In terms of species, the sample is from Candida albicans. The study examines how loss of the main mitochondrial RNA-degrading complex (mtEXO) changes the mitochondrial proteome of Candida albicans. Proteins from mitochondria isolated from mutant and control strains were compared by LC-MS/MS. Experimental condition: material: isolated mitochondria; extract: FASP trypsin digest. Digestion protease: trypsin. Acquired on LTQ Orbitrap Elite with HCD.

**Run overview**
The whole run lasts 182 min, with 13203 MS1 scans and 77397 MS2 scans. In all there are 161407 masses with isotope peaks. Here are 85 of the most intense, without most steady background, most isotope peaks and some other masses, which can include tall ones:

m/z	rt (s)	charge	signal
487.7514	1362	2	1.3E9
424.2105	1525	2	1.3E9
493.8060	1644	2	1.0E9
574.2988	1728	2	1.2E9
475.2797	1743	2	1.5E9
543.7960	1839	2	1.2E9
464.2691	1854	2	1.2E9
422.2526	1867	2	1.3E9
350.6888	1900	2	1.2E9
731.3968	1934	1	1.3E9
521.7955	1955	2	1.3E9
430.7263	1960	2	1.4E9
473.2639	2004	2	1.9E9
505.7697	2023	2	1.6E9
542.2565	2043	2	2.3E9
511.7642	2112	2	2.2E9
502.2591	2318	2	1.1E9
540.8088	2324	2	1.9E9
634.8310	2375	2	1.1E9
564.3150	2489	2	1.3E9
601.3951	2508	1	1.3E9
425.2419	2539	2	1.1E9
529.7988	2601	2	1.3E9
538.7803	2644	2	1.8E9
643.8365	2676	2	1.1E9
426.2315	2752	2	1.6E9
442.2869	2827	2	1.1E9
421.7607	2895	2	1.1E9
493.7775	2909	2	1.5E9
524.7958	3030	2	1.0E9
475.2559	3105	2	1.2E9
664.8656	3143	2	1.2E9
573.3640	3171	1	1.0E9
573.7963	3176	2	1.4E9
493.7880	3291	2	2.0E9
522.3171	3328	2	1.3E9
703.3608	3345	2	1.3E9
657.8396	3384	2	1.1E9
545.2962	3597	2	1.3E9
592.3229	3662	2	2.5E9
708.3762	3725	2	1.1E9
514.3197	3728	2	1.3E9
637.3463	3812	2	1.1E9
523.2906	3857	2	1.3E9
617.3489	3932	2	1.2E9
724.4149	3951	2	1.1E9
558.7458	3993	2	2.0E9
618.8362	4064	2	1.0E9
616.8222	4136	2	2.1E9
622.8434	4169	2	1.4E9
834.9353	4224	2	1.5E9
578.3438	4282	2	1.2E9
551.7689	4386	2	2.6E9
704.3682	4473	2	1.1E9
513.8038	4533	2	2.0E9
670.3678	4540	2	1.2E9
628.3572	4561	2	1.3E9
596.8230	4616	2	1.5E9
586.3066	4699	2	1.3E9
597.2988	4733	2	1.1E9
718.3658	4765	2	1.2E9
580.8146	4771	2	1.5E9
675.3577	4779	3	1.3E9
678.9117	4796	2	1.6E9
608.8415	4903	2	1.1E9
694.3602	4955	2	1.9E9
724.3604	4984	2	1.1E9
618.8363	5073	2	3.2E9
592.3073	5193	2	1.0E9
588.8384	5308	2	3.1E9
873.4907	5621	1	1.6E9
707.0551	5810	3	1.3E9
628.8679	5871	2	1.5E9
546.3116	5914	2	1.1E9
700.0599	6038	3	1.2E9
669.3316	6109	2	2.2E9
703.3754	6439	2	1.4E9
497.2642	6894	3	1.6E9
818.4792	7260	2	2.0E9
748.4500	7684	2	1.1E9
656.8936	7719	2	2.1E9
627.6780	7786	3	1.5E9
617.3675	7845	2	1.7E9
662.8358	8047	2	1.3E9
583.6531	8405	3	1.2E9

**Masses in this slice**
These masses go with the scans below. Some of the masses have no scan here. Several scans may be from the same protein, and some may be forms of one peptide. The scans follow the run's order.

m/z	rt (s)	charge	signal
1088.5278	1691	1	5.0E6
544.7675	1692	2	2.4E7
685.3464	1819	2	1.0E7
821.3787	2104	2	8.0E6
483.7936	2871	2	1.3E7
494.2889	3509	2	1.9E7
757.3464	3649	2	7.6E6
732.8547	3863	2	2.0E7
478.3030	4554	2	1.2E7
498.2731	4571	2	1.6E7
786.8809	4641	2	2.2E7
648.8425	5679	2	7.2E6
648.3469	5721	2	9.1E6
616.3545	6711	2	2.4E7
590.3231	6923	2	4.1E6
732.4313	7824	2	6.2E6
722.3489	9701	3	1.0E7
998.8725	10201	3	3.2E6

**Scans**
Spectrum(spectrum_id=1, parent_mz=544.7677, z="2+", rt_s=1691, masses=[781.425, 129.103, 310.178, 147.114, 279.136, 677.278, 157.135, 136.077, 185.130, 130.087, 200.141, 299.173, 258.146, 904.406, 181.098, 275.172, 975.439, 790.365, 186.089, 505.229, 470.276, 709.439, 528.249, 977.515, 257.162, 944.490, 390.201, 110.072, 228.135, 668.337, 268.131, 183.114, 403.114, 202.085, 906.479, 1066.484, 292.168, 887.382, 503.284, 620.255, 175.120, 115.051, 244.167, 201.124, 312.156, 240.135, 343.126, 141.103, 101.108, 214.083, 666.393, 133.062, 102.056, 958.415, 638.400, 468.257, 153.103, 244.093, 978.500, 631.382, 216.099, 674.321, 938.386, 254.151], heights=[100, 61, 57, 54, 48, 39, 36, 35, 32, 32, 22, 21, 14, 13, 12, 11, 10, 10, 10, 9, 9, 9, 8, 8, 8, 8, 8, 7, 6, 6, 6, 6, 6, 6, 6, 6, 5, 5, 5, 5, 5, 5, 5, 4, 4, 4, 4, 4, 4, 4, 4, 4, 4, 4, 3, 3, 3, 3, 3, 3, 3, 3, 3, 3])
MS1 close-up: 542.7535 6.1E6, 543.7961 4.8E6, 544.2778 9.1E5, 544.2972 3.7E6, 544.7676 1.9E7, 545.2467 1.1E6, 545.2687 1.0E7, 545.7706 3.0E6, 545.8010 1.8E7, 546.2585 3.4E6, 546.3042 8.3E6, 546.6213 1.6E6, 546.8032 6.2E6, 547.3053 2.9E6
Sequences that fit:
  IANIGDDDQK (0.99)
Peak labels: 101.108 = imm K, 129.103 = y1-18, 130.087 = y1-17, 147.114 = y1, 157.135 = a2, 185.130 = b2, 257.162 = y2-18, 258.146 = y2-17, 275.172 = y2, 299.173 = b3, 390.201 = y3, 403.114 = int GDDD, 505.229 = y4, 620.255 = y5, 677.278 = y6, 790.365 = y7, 887.382 = y8-17, 904.406 = y8, 958.415 = y9-17, 975.439 = y9

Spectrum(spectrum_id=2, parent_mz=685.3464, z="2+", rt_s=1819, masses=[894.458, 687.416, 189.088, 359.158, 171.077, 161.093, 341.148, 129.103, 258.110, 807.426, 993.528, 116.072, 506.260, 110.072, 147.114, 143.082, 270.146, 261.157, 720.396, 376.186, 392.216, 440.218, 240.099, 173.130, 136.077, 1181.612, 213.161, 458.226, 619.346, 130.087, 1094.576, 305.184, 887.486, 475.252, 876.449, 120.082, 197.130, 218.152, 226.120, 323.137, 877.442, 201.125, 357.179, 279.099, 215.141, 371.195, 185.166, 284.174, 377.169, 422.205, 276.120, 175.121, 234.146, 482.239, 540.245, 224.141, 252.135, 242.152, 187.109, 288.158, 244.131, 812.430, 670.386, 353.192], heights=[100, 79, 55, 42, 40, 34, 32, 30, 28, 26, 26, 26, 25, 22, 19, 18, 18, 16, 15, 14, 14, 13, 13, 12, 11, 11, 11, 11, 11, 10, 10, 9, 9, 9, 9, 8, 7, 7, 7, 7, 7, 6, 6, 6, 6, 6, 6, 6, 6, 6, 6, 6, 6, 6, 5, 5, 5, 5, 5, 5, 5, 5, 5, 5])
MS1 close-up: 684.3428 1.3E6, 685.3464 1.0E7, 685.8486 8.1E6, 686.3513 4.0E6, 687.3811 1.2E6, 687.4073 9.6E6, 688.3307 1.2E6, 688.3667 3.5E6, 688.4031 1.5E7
Sequences that fit:
  STSTVSSTINSSAK (0.99)
Peak labels: 129.103 = y1-18, 130.087 = y1-17, 147.114 = y1, 161.093 = a2, 171.077 = b2-18, 187.109 = int VS, 189.088 = b2, 197.130 = int TI-18, 201.125 = y2-17, 215.141 = int TI, 218.152 = y2, 258.110 = b3-18, 276.120 = b3, 288.158 = y3-17, 305.184 = y3, 359.158 = b4-18, 377.169 = b4, 392.216 = y4, 458.226 = b5-18, 506.260 = y5, 619.346 = y6, 720.396 = y7, 807.426 = y8, 876.449 = y9-18, 894.458 = y9, 993.528 = y10, 1094.576 = y11, 1181.612 = y12

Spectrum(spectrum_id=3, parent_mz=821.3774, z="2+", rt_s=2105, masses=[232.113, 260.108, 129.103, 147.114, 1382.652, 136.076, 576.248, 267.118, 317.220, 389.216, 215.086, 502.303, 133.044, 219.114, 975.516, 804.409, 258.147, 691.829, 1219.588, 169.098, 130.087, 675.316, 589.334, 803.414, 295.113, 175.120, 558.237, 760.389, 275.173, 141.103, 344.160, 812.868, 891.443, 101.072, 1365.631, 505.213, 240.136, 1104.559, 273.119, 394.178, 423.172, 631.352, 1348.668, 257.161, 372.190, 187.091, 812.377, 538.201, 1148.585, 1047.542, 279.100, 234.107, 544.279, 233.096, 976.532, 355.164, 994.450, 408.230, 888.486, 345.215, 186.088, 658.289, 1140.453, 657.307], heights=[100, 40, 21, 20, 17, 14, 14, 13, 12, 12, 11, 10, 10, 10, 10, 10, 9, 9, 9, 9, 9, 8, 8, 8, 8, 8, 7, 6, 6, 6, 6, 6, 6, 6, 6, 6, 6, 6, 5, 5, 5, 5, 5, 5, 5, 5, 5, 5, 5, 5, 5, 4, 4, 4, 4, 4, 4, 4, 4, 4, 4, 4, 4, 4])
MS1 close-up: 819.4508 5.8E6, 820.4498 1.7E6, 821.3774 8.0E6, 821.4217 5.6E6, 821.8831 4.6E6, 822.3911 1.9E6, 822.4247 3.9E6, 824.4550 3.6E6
Sequences that fit:
  C[+57.0215]VYDESKEEINQK (0.99)
Peak labels: 101.072 = imm Q, 129.103 = y1-18, 130.087 = y1-17, 133.044 = a1, 136.076 = imm Y, 147.114 = y1, 232.113 = a2, 257.161 = y2-18, 258.147 = y2-17, 260.108 = b2, 275.173 = y2, 279.100 = int YD, 372.190 = y3-17, 389.216 = y3, 423.172 = b3, 502.303 = y4, 538.201 = b4, 691.829 = y11(2+), 760.389 = y6, 812.377 = precursor-18(2+), 812.868 = precursor-17(2+), 888.486 = y7, 975.516 = y8, 1104.559 = y9, 1140.453 = b9, 1219.588 = y10, 1365.631 = y11-17, 1382.652 = y11

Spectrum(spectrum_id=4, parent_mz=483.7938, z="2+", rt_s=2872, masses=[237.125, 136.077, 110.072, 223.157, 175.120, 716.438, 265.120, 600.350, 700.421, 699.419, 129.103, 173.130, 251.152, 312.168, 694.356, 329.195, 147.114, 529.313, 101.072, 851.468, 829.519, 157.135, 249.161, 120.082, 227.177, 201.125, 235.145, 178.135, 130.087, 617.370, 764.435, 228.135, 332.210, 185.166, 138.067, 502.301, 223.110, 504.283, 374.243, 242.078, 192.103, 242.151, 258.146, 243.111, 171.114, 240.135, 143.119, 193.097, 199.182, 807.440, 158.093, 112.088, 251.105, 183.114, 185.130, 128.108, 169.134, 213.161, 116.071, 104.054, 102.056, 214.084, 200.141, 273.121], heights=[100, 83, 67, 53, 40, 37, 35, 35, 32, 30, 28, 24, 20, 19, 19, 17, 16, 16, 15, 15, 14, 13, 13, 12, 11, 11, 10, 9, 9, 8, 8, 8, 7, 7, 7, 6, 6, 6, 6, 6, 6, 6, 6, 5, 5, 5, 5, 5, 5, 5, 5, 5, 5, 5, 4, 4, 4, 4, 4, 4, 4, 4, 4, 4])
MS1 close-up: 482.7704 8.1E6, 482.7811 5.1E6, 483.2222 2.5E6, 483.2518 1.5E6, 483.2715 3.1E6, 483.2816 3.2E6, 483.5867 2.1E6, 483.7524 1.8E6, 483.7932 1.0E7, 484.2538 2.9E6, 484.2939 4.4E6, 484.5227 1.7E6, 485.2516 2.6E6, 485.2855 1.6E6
Sequences that fit:
  HIVLTIDR (0.99)
Peak labels: 110.072 = imm H, 112.088 = imm R-17, 158.093 = y1-17, 175.120 = y1, 223.157 = a2, 251.152 = b2, 273.121 = y2-17, 332.210 = b3-18, 504.283 = y4, 617.370 = y5, 699.419 = y6-17, 716.438 = y6, 829.519 = y7
Probable second peptide in the scan: ISYVQNLK (2+), giving 147.114 = y1, 201.125 = b2, 374.243 = y3, 502.301 = y4, 764.435 = y6, 851.468 = y7

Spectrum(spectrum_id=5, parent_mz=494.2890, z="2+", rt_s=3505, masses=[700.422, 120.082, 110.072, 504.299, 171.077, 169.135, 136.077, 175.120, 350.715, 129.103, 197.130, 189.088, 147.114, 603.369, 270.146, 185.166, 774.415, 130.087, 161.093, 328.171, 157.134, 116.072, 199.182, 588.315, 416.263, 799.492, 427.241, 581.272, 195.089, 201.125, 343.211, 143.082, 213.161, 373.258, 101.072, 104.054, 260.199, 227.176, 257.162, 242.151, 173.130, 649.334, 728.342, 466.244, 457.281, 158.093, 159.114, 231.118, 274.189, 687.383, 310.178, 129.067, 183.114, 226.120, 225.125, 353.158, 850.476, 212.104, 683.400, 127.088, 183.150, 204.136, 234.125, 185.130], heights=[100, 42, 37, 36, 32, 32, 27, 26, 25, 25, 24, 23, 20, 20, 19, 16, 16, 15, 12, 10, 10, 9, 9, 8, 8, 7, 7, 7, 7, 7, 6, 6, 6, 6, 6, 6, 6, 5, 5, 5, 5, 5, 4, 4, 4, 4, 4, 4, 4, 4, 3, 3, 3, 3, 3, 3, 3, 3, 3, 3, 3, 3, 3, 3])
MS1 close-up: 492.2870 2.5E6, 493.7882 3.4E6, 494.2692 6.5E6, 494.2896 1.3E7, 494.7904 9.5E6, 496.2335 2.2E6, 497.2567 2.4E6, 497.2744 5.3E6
Sequences that fit:
  STVPVMVVR (0.99)
Peak labels: 104.054 = imm M, 158.093 = y1-17, 161.093 = a2, 169.135 = int VP-28, 171.077 = b2-18, 173.130 = int TV-28, 175.120 = y1, 183.114 = int TV-18, 189.088 = b2, 197.130 = int VP, 201.125 = int TV, 231.118 = int VM, 257.162 = y2-17, 270.146 = b3-18, 274.189 = y2, 328.171 = int PVM, 350.715 = y6(2+), 373.258 = y3, 427.241 = int VPVM, 504.299 = y4, 603.369 = y5, 683.400 = y6-17, 700.422 = y6, 799.492 = y7

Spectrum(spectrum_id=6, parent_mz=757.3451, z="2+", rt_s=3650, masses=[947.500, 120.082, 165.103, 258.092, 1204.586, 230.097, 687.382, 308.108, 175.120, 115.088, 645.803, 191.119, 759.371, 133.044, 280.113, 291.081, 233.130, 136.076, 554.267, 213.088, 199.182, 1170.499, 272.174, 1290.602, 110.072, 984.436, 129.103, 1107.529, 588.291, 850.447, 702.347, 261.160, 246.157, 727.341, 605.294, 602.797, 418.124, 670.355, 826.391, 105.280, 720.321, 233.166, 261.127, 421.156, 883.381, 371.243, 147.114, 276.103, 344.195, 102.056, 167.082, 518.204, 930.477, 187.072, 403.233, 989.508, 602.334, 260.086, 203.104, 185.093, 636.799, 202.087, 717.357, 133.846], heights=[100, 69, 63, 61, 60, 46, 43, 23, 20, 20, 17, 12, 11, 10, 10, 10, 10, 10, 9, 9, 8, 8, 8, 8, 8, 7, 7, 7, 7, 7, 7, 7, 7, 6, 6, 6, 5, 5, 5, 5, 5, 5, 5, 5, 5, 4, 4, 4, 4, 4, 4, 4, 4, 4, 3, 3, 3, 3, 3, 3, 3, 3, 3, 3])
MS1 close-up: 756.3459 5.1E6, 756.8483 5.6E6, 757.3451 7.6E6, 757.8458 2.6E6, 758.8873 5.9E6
Sequences that fit:
  ETLGETYDSDIDR (0.90)
Peak labels: 102.056 = a1, 136.076 = imm Y, 175.120 = y1, 203.104 = a2, 213.088 = b2-18, 403.233 = y3, 605.294 = y5, 720.321 = y6, 883.381 = y7, 984.436 = y8, 1170.499 = y10

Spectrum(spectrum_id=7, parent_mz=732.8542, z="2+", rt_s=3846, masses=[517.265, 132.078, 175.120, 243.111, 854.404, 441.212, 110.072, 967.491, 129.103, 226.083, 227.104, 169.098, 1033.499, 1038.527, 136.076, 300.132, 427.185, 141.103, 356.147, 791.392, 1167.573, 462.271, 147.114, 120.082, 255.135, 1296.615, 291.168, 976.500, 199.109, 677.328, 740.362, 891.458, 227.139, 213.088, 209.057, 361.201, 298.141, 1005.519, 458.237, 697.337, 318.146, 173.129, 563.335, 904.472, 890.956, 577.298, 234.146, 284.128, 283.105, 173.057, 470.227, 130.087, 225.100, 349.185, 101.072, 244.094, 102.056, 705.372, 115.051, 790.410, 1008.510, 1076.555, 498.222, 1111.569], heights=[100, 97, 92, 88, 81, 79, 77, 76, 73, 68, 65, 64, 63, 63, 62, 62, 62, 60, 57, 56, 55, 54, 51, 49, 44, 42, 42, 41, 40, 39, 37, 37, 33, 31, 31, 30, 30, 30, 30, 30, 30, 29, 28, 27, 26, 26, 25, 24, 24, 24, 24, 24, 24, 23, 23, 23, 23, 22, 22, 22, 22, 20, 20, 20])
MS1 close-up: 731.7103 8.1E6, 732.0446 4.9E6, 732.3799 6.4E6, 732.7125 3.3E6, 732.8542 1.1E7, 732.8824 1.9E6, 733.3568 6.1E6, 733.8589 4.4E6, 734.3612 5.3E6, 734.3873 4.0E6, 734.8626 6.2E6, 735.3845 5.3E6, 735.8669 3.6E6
Sequences that fit:
  APEEALNYDISSR (0.99)
Peak labels: 102.056 = imm E, 136.076 = imm Y, 141.103 = a2, 169.098 = b2, 175.120 = y1, 298.141 = b3, 349.185 = y3, 356.147 = int PEE, 427.185 = b4, 462.271 = y4, 470.227 = a5, 498.222 = b5, 577.298 = y5, 697.337 = y12(2+), 740.362 = y6, 854.404 = y7, 967.491 = y8, 1038.527 = y9, 1167.573 = y10, 1296.615 = y11

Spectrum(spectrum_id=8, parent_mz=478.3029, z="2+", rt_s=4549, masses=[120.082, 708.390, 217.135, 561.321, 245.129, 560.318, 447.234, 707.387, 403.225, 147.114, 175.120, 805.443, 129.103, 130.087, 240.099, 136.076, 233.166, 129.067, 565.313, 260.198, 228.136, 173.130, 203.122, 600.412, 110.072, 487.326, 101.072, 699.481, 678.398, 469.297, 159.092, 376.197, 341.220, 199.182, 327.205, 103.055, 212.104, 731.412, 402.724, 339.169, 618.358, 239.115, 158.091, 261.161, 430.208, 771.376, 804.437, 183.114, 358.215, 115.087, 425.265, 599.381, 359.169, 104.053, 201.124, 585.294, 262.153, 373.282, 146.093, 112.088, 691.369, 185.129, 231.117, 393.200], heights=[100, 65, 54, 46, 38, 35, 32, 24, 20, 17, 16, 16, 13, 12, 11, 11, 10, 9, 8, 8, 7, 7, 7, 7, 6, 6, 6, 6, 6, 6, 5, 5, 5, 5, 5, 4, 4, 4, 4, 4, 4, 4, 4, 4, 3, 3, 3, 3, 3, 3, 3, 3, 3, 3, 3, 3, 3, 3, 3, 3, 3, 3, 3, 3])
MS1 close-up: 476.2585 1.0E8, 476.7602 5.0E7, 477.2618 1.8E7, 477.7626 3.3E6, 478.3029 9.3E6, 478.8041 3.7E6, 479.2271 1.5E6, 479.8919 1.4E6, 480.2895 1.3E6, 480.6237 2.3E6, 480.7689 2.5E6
Sequences that fit:
  QQVLNLLK (0.90)
Peak labels: 101.072 = a1, 129.103 = y1-18, 130.087 = y1-17, 147.114 = y1, 239.115 = b2-18, 240.099 = b2-17, 260.198 = y2, 339.169 = b3-17, 373.282 = y3, 469.297 = precursor-18(2+), 487.326 = y4, 565.313 = b5-18, 600.412 = y5, 678.398 = b6-18, 699.481 = y6

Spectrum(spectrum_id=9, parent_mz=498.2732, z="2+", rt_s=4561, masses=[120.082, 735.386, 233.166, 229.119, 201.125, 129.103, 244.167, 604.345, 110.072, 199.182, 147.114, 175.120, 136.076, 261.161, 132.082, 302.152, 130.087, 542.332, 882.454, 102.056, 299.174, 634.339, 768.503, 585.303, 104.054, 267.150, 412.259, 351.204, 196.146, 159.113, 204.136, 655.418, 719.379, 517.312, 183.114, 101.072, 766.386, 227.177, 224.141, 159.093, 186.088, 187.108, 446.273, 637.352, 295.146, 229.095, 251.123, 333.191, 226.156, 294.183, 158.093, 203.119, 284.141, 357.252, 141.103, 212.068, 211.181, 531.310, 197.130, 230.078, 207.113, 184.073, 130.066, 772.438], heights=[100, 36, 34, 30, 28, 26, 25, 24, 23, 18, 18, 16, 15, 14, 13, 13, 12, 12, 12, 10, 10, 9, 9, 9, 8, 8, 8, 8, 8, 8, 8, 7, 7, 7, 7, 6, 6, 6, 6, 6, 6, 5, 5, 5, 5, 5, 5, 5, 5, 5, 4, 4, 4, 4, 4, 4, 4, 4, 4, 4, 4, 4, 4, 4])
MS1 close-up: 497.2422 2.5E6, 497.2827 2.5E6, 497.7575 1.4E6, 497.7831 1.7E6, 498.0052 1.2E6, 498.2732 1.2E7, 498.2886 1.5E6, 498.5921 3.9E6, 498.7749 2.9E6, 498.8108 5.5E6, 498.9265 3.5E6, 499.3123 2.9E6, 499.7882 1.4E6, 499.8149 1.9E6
Sequences that fit:
  IFMSAITGR (0.99)
Peak labels: 104.054 = imm M, 120.082 = imm F, 158.093 = y1-17, 175.120 = y1, 233.166 = a2, 261.161 = b2, 333.191 = y3, 446.273 = y4, 517.312 = y5, 604.345 = y6, 735.386 = y7, 882.454 = y8
Probable second peptide in the scan: VELIGQLPK (2+), giving 147.114 = y1, 229.119 = b2, 244.167 = y2, 357.252 = y3, 542.332 = y5, 655.418 = y6, 768.503 = y7

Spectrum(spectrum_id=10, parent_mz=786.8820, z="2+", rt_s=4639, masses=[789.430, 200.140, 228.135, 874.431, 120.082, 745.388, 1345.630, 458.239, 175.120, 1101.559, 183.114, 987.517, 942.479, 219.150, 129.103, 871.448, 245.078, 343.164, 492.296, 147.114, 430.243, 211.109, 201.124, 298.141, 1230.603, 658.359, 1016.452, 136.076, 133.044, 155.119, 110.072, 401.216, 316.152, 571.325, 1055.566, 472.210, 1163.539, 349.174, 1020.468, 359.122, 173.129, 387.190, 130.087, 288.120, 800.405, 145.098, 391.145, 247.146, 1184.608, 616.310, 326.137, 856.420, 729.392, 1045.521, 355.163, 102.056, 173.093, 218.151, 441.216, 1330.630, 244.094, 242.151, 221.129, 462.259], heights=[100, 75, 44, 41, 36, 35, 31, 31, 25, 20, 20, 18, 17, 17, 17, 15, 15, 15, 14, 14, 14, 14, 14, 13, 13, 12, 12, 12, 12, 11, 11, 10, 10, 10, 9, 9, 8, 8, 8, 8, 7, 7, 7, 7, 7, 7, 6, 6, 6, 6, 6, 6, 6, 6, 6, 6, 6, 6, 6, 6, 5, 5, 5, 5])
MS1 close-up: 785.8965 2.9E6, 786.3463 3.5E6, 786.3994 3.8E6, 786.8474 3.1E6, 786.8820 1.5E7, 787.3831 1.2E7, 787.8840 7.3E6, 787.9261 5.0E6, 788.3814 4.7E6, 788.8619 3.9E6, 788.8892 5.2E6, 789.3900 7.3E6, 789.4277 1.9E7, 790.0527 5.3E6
Sequences that fit:
  NLDENLESSLGPER (0.99)
Peak labels: 102.056 = imm E, 173.129 = int SL-28, 175.120 = y1, 183.114 = int SL-18, 200.140 = a2, 201.124 = int SL, 211.109 = b2-17, 228.135 = b2, 244.094 = int EN, 245.078 = int DE, 326.137 = b3-17, 343.164 = b3, 359.122 = int DEN, 401.216 = y3, 441.216 = y4-17, 458.239 = y4, 472.210 = b4, 571.325 = y5, 658.359 = y6, 745.388 = y7, 856.420 = y8-18, 874.431 = y8, 987.517 = y9, 1101.559 = y10, 1230.603 = y11, 1345.630 = y12

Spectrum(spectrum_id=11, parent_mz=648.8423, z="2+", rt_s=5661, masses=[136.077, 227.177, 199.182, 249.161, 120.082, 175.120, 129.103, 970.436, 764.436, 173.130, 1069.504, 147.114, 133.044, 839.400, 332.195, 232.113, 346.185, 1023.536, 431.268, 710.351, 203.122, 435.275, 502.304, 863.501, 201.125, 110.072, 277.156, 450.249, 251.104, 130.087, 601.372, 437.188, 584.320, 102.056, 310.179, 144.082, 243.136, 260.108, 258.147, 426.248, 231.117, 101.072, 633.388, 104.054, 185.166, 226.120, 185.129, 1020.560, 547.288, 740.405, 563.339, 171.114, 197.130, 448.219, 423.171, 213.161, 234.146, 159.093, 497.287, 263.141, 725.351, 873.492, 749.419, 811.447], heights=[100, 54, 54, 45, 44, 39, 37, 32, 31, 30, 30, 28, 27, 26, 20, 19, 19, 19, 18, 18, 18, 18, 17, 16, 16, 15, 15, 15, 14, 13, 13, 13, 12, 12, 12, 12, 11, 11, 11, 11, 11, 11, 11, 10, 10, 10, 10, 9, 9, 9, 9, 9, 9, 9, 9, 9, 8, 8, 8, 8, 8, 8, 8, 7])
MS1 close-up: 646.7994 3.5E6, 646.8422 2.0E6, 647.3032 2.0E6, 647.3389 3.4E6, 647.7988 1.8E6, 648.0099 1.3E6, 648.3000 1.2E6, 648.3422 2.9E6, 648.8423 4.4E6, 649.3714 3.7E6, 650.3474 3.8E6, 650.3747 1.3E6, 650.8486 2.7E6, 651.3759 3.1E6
Sequences that fit:
  ILVMEYVSGER isolated at M+1 (0.99)
Peak labels: 102.056 = imm E, 104.054 = imm M, 136.077 = imm Y, 175.120 = y1, 199.182 = a2, 227.177 = b2, 448.219 = y4, 547.288 = y5, 710.351 = y6, 839.400 = y7, 970.436 = y8, 1069.504 = y9

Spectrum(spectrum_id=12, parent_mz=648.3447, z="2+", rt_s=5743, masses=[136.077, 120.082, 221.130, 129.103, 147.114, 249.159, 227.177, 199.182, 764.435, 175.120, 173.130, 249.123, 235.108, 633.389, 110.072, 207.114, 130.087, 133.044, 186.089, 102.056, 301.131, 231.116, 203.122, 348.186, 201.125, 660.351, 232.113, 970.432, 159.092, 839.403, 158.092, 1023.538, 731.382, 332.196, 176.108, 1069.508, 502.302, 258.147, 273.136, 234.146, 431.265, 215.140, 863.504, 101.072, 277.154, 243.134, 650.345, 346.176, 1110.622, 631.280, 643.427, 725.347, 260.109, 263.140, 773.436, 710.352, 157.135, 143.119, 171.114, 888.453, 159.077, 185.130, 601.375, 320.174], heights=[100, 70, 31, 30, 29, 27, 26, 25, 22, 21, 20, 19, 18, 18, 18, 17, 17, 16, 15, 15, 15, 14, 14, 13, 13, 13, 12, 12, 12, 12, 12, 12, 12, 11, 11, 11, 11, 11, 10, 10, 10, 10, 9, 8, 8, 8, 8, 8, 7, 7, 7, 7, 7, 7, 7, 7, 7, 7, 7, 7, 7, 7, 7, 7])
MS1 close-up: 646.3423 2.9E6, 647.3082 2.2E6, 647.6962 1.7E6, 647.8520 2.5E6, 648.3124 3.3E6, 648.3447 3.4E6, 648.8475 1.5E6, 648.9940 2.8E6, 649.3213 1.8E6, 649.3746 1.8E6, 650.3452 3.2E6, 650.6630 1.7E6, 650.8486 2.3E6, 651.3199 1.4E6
Sequences that fit:
  ILVMEYVSGER (0.90)
Peak labels: 102.056 = imm E, 136.077 = imm Y, 158.092 = y1-17, 175.120 = y1, 199.182 = a2, 227.177 = b2, 710.352 = y6, 731.382 = b6-18, 839.403 = y7, 970.432 = y8, 1069.508 = y9

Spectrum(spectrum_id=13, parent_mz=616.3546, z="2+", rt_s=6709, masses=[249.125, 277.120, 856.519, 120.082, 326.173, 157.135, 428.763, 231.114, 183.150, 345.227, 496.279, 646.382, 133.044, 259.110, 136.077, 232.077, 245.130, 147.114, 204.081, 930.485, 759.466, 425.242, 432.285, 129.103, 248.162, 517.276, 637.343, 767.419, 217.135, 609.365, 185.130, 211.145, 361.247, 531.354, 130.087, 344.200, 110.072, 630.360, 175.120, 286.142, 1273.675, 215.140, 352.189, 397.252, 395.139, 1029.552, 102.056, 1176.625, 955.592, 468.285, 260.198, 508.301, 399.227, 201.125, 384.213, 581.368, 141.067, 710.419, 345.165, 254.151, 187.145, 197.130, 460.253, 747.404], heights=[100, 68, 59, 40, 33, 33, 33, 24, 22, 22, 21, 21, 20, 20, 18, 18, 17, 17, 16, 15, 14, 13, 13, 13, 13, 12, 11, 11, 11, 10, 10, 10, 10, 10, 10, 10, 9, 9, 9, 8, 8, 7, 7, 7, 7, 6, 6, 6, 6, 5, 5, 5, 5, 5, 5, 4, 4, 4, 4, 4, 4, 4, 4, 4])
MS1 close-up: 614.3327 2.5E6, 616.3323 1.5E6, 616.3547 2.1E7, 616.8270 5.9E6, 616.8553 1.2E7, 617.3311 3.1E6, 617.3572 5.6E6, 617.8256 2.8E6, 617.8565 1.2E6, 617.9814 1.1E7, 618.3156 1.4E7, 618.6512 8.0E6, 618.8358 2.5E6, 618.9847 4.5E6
Sequences that fit:
  EFVPLDVALTK (0.99)
Peak labels: 102.056 = a1, 120.082 = imm F, 129.103 = y1-18, 130.087 = y1-17, 147.114 = y1, 157.135 = int AL-28, 183.150 = int PL-28, 185.130 = int AL, 187.145 = int LT-28, 197.130 = int VP, 211.145 = int PL, 215.140 = int LT, 248.162 = y2, 249.125 = a2, 259.110 = b2-18, 277.120 = b2, 286.142 = int DVA, 326.173 = int PLD, 344.200 = int FVP, 361.247 = y3, 399.227 = int LDVA, 425.242 = int VPLD, 428.763 = y8(2+), 432.285 = y4, 496.279 = int PLDVA, 531.354 = y5, 609.365 = int PLDVAL, 646.382 = y6, 759.466 = y7, 856.519 = y8, 955.592 = y9

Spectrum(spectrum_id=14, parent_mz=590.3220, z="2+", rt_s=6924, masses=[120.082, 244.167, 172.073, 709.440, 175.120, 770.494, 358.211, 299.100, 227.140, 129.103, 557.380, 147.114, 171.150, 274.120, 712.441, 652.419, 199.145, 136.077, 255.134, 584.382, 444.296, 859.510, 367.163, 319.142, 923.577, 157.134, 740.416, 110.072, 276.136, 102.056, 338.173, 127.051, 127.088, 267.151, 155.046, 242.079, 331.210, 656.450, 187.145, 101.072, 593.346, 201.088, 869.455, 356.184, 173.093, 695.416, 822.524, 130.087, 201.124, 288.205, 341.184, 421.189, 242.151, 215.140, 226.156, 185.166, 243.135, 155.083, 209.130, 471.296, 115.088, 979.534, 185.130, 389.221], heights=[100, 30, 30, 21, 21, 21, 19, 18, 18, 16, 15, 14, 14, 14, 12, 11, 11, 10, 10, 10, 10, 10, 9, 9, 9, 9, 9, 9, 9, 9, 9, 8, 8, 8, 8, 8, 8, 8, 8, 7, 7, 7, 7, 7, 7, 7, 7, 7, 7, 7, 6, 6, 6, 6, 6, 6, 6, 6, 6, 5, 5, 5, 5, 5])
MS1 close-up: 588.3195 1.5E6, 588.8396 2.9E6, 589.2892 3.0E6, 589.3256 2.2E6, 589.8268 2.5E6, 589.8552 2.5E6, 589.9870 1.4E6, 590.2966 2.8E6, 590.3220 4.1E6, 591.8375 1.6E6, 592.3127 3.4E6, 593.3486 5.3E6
Sequences that fit:
  GNFFQLINPK isolated at M+2 (0.90)
Peak labels: 101.072 = imm Q, 120.082 = imm F, 129.103 = y1-18, 130.087 = y1-17, 147.114 = y1, 155.046 = b2-17, 172.073 = b2, 226.156 = y2-18, 227.140 = y2-17, 244.167 = y2, 319.142 = b3, 341.184 = y3-17, 358.211 = y3, 389.221 = int FQL, 471.296 = y4, 584.382 = y5, 695.416 = y6-17, 712.441 = y6, 859.510 = y7

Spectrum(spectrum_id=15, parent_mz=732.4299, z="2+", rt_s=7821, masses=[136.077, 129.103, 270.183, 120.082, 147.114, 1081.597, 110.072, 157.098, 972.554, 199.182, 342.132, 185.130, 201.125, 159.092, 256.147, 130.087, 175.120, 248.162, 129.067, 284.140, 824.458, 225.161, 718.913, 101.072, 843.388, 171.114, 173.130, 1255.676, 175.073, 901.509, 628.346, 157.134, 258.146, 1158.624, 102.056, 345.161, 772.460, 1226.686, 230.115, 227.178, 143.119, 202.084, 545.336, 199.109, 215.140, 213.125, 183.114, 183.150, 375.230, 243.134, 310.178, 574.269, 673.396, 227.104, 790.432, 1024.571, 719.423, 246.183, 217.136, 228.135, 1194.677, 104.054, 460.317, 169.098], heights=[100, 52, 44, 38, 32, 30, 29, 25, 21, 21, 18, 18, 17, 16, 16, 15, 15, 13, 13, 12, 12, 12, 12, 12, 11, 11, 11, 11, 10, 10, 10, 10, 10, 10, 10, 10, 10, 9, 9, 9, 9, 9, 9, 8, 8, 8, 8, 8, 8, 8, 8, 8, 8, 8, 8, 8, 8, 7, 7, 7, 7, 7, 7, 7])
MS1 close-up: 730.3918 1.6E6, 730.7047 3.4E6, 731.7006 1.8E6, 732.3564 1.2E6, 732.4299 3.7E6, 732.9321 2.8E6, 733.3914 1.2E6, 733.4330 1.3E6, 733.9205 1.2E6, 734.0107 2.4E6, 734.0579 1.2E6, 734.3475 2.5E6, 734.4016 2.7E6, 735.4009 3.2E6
Sequences that fit:
  GVLLGSLSNYLVTK (0.99)
Peak labels: 129.103 = a2, 130.087 = y1-17, 136.077 = imm Y, 147.114 = y1, 157.098 = b2, 248.162 = y2, 258.146 = int LGS, 270.183 = b3, 460.317 = y4, 824.458 = y7, 1024.571 = y9, 1081.597 = y10, 1194.677 = y11

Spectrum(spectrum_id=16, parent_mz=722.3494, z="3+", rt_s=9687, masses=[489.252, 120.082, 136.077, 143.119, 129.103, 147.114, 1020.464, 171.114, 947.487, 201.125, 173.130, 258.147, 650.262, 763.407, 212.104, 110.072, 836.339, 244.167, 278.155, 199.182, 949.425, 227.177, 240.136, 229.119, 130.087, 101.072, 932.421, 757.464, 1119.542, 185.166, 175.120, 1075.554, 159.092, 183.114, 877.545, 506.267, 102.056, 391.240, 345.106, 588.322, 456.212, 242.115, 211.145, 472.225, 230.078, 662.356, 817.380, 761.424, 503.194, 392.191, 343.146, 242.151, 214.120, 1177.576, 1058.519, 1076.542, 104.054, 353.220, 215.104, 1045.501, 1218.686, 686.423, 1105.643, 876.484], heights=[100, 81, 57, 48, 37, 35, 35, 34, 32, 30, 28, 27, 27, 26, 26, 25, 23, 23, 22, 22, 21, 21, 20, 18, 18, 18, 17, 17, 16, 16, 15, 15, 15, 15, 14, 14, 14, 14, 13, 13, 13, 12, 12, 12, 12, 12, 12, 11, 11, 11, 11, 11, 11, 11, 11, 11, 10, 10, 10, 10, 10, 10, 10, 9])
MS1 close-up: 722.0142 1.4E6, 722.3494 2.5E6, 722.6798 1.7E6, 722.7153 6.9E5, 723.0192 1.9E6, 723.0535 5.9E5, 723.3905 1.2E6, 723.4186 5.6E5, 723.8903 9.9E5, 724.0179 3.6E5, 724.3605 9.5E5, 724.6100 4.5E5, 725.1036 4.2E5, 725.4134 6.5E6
Sequences that fit:
  DYSHFWLAVLDNDVPNMK isolated at M+1 (0.99)
Peak labels: 104.054 = imm M, 110.072 = imm H, 120.082 = imm F, 129.103 = y1-18, 130.087 = y1-17, 136.077 = imm Y, 143.119 = int AV-28, 147.114 = y1, 159.092 = imm W, 171.114 = int AV, 201.125 = int LD-28, 212.104 = int PN, 215.104 = int DV, 229.119 = int LD, 230.078 = int DN, 278.155 = y2, 343.146 = int PNM, 345.106 = int DND, 472.225 = y4-17, 489.252 = y4, 503.194 = b4, 588.322 = y5, 650.262 = b5, 836.339 = b6, 932.421 = y8, 949.425 = b7, 1020.464 = b8, 1045.501 = y9, 1119.542 = b9

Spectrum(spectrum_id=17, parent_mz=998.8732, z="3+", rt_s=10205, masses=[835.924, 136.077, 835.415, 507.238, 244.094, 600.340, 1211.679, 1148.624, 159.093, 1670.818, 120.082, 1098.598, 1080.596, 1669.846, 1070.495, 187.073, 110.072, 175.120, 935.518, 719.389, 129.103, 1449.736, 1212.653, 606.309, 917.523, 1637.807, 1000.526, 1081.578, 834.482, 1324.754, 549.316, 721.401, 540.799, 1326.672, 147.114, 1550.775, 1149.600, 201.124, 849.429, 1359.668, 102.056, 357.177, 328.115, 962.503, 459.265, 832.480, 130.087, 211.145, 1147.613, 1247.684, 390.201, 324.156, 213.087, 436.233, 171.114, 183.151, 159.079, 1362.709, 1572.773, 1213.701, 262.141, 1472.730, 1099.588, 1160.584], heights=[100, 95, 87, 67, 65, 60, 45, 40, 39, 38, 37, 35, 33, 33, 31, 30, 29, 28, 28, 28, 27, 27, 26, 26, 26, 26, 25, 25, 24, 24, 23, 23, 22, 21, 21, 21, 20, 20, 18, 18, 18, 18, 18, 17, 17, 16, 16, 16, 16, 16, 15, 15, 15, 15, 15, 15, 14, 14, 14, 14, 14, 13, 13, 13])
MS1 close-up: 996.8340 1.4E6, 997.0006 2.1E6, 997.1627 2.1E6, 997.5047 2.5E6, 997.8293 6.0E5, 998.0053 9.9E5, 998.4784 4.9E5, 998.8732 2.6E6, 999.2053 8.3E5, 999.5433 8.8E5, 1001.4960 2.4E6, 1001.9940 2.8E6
Sequences that fit:
  LGQHITALTYLLPPEWTNTMLPLQDK isolated at M+1 (0.99)
Peak labels: 102.056 = imm E, 110.072 = imm H, 129.103 = y1-18, 130.087 = y1-17, 136.077 = imm Y, 147.114 = y1, 159.093 = imm W, 171.114 = b2, 183.151 = int LP-28, 211.145 = int LP, 244.094 = int QD, 262.141 = y2, 324.156 = int PPE, 357.177 = int LQD, 390.201 = y3, 436.233 = b4, 459.265 = b9-18(2+), 540.799 = b10-18(2+), 549.316 = b5, 600.340 = y5, 721.401 = b7, 834.482 = b8, 835.415 = y14(2+), 835.924 = y14(2+)+i, 917.523 = b9-18, 935.518 = b9, 1080.596 = b10-18, 1081.578 = b10-17, 1098.598 = b10, 1160.584 = y10, 1211.679 = b11, 1324.754 = b12, 1572.773 = y13, 1669.846 = y14

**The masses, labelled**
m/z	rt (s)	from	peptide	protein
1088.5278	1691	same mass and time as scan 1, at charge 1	IANIGDDDQK	ABC1 atypical kinase-like domain-containing protein (A0A1D8PN63)
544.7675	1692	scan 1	IANIGDDDQK	ABC1 atypical kinase-like domain-containing protein (A0A1D8PN63)
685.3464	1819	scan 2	STSTVSSTINSSAK	ABC1 atypical kinase-like domain-containing protein (A0A1D8PN63)
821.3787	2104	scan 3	C[+57.0215]VYDESKEEINQK	ABC1 atypical kinase-like domain-containing protein (A0A1D8PN63)
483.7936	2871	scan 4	HIVLTIDR	ABC1 atypical kinase-like domain-containing protein (A0A1D8PN63)
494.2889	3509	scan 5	STVPVMVVR	Imp2'p (Q5A0W0)
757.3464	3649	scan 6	ETLGETYDSDIDR	ABC1 atypical kinase-like domain-containing protein (A0A1D8PN63)
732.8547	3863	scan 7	APEEALNYDISSR	ABC1 atypical kinase-like domain-containing protein (A0A1D8PN63)
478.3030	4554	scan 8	QQVLNLLK	Imp2'p (Q5A0W0)
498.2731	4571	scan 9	IFMSAITGR	ABC1 atypical kinase-like domain-containing protein (A0A1D8PN63)
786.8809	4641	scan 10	NLDENLESSLGPER	ABC1 atypical kinase-like domain-containing protein (A0A1D8PN63)
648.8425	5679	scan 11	ILVMEYVSGER isolated at M+1	ABC1 atypical kinase-like domain-containing protein (A0A1D8PN63)
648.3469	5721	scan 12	ILVMEYVSGER	ABC1 atypical kinase-like domain-containing protein (A0A1D8PN63)
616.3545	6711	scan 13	EFVPLDVALTK	ABC1 atypical kinase-like domain-containing protein (A0A1D8PN63)
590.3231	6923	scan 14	GNFFQLINPK isolated at M+2	Imp2'p (Q5A0W0)
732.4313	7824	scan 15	GVLLGSLSNYLVTK	Imp2'p (Q5A0W0)
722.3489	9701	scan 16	DYSHFWLAVLDNDVPNMK isolated at M+1	ABC1 atypical kinase-like domain-containing protein (A0A1D8PN63)
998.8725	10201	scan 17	LGQHITALTYLLPPEWTNTMLPLQDK isolated at M+1	ABC1 atypical kinase-like domain-containing protein (A0A1D8PN63)

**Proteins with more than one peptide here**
- Scans 1, 2, 3, 4, 6, 7, 9, 10, 11, 12, 13, 16 and 17: 12 peptides of ABC1 atypical kinase-like domain-containing protein (CAALFM_C501490CA, A0A1D8PN63). These scans cover residues 52-65, 104-111, 128-140, 169-194, 257-267, 334-344, 426-443, 449-458, 461-482, 528-541 and 553-565 of its 603 residues.
- Scans 5, 8, 14 and 15: 4 peptides of Imp2'p (CAALFM_C406730CA, Q5A0W0). These scans cover residues 271-280, 352-359 and 405-427 of its 458 residues.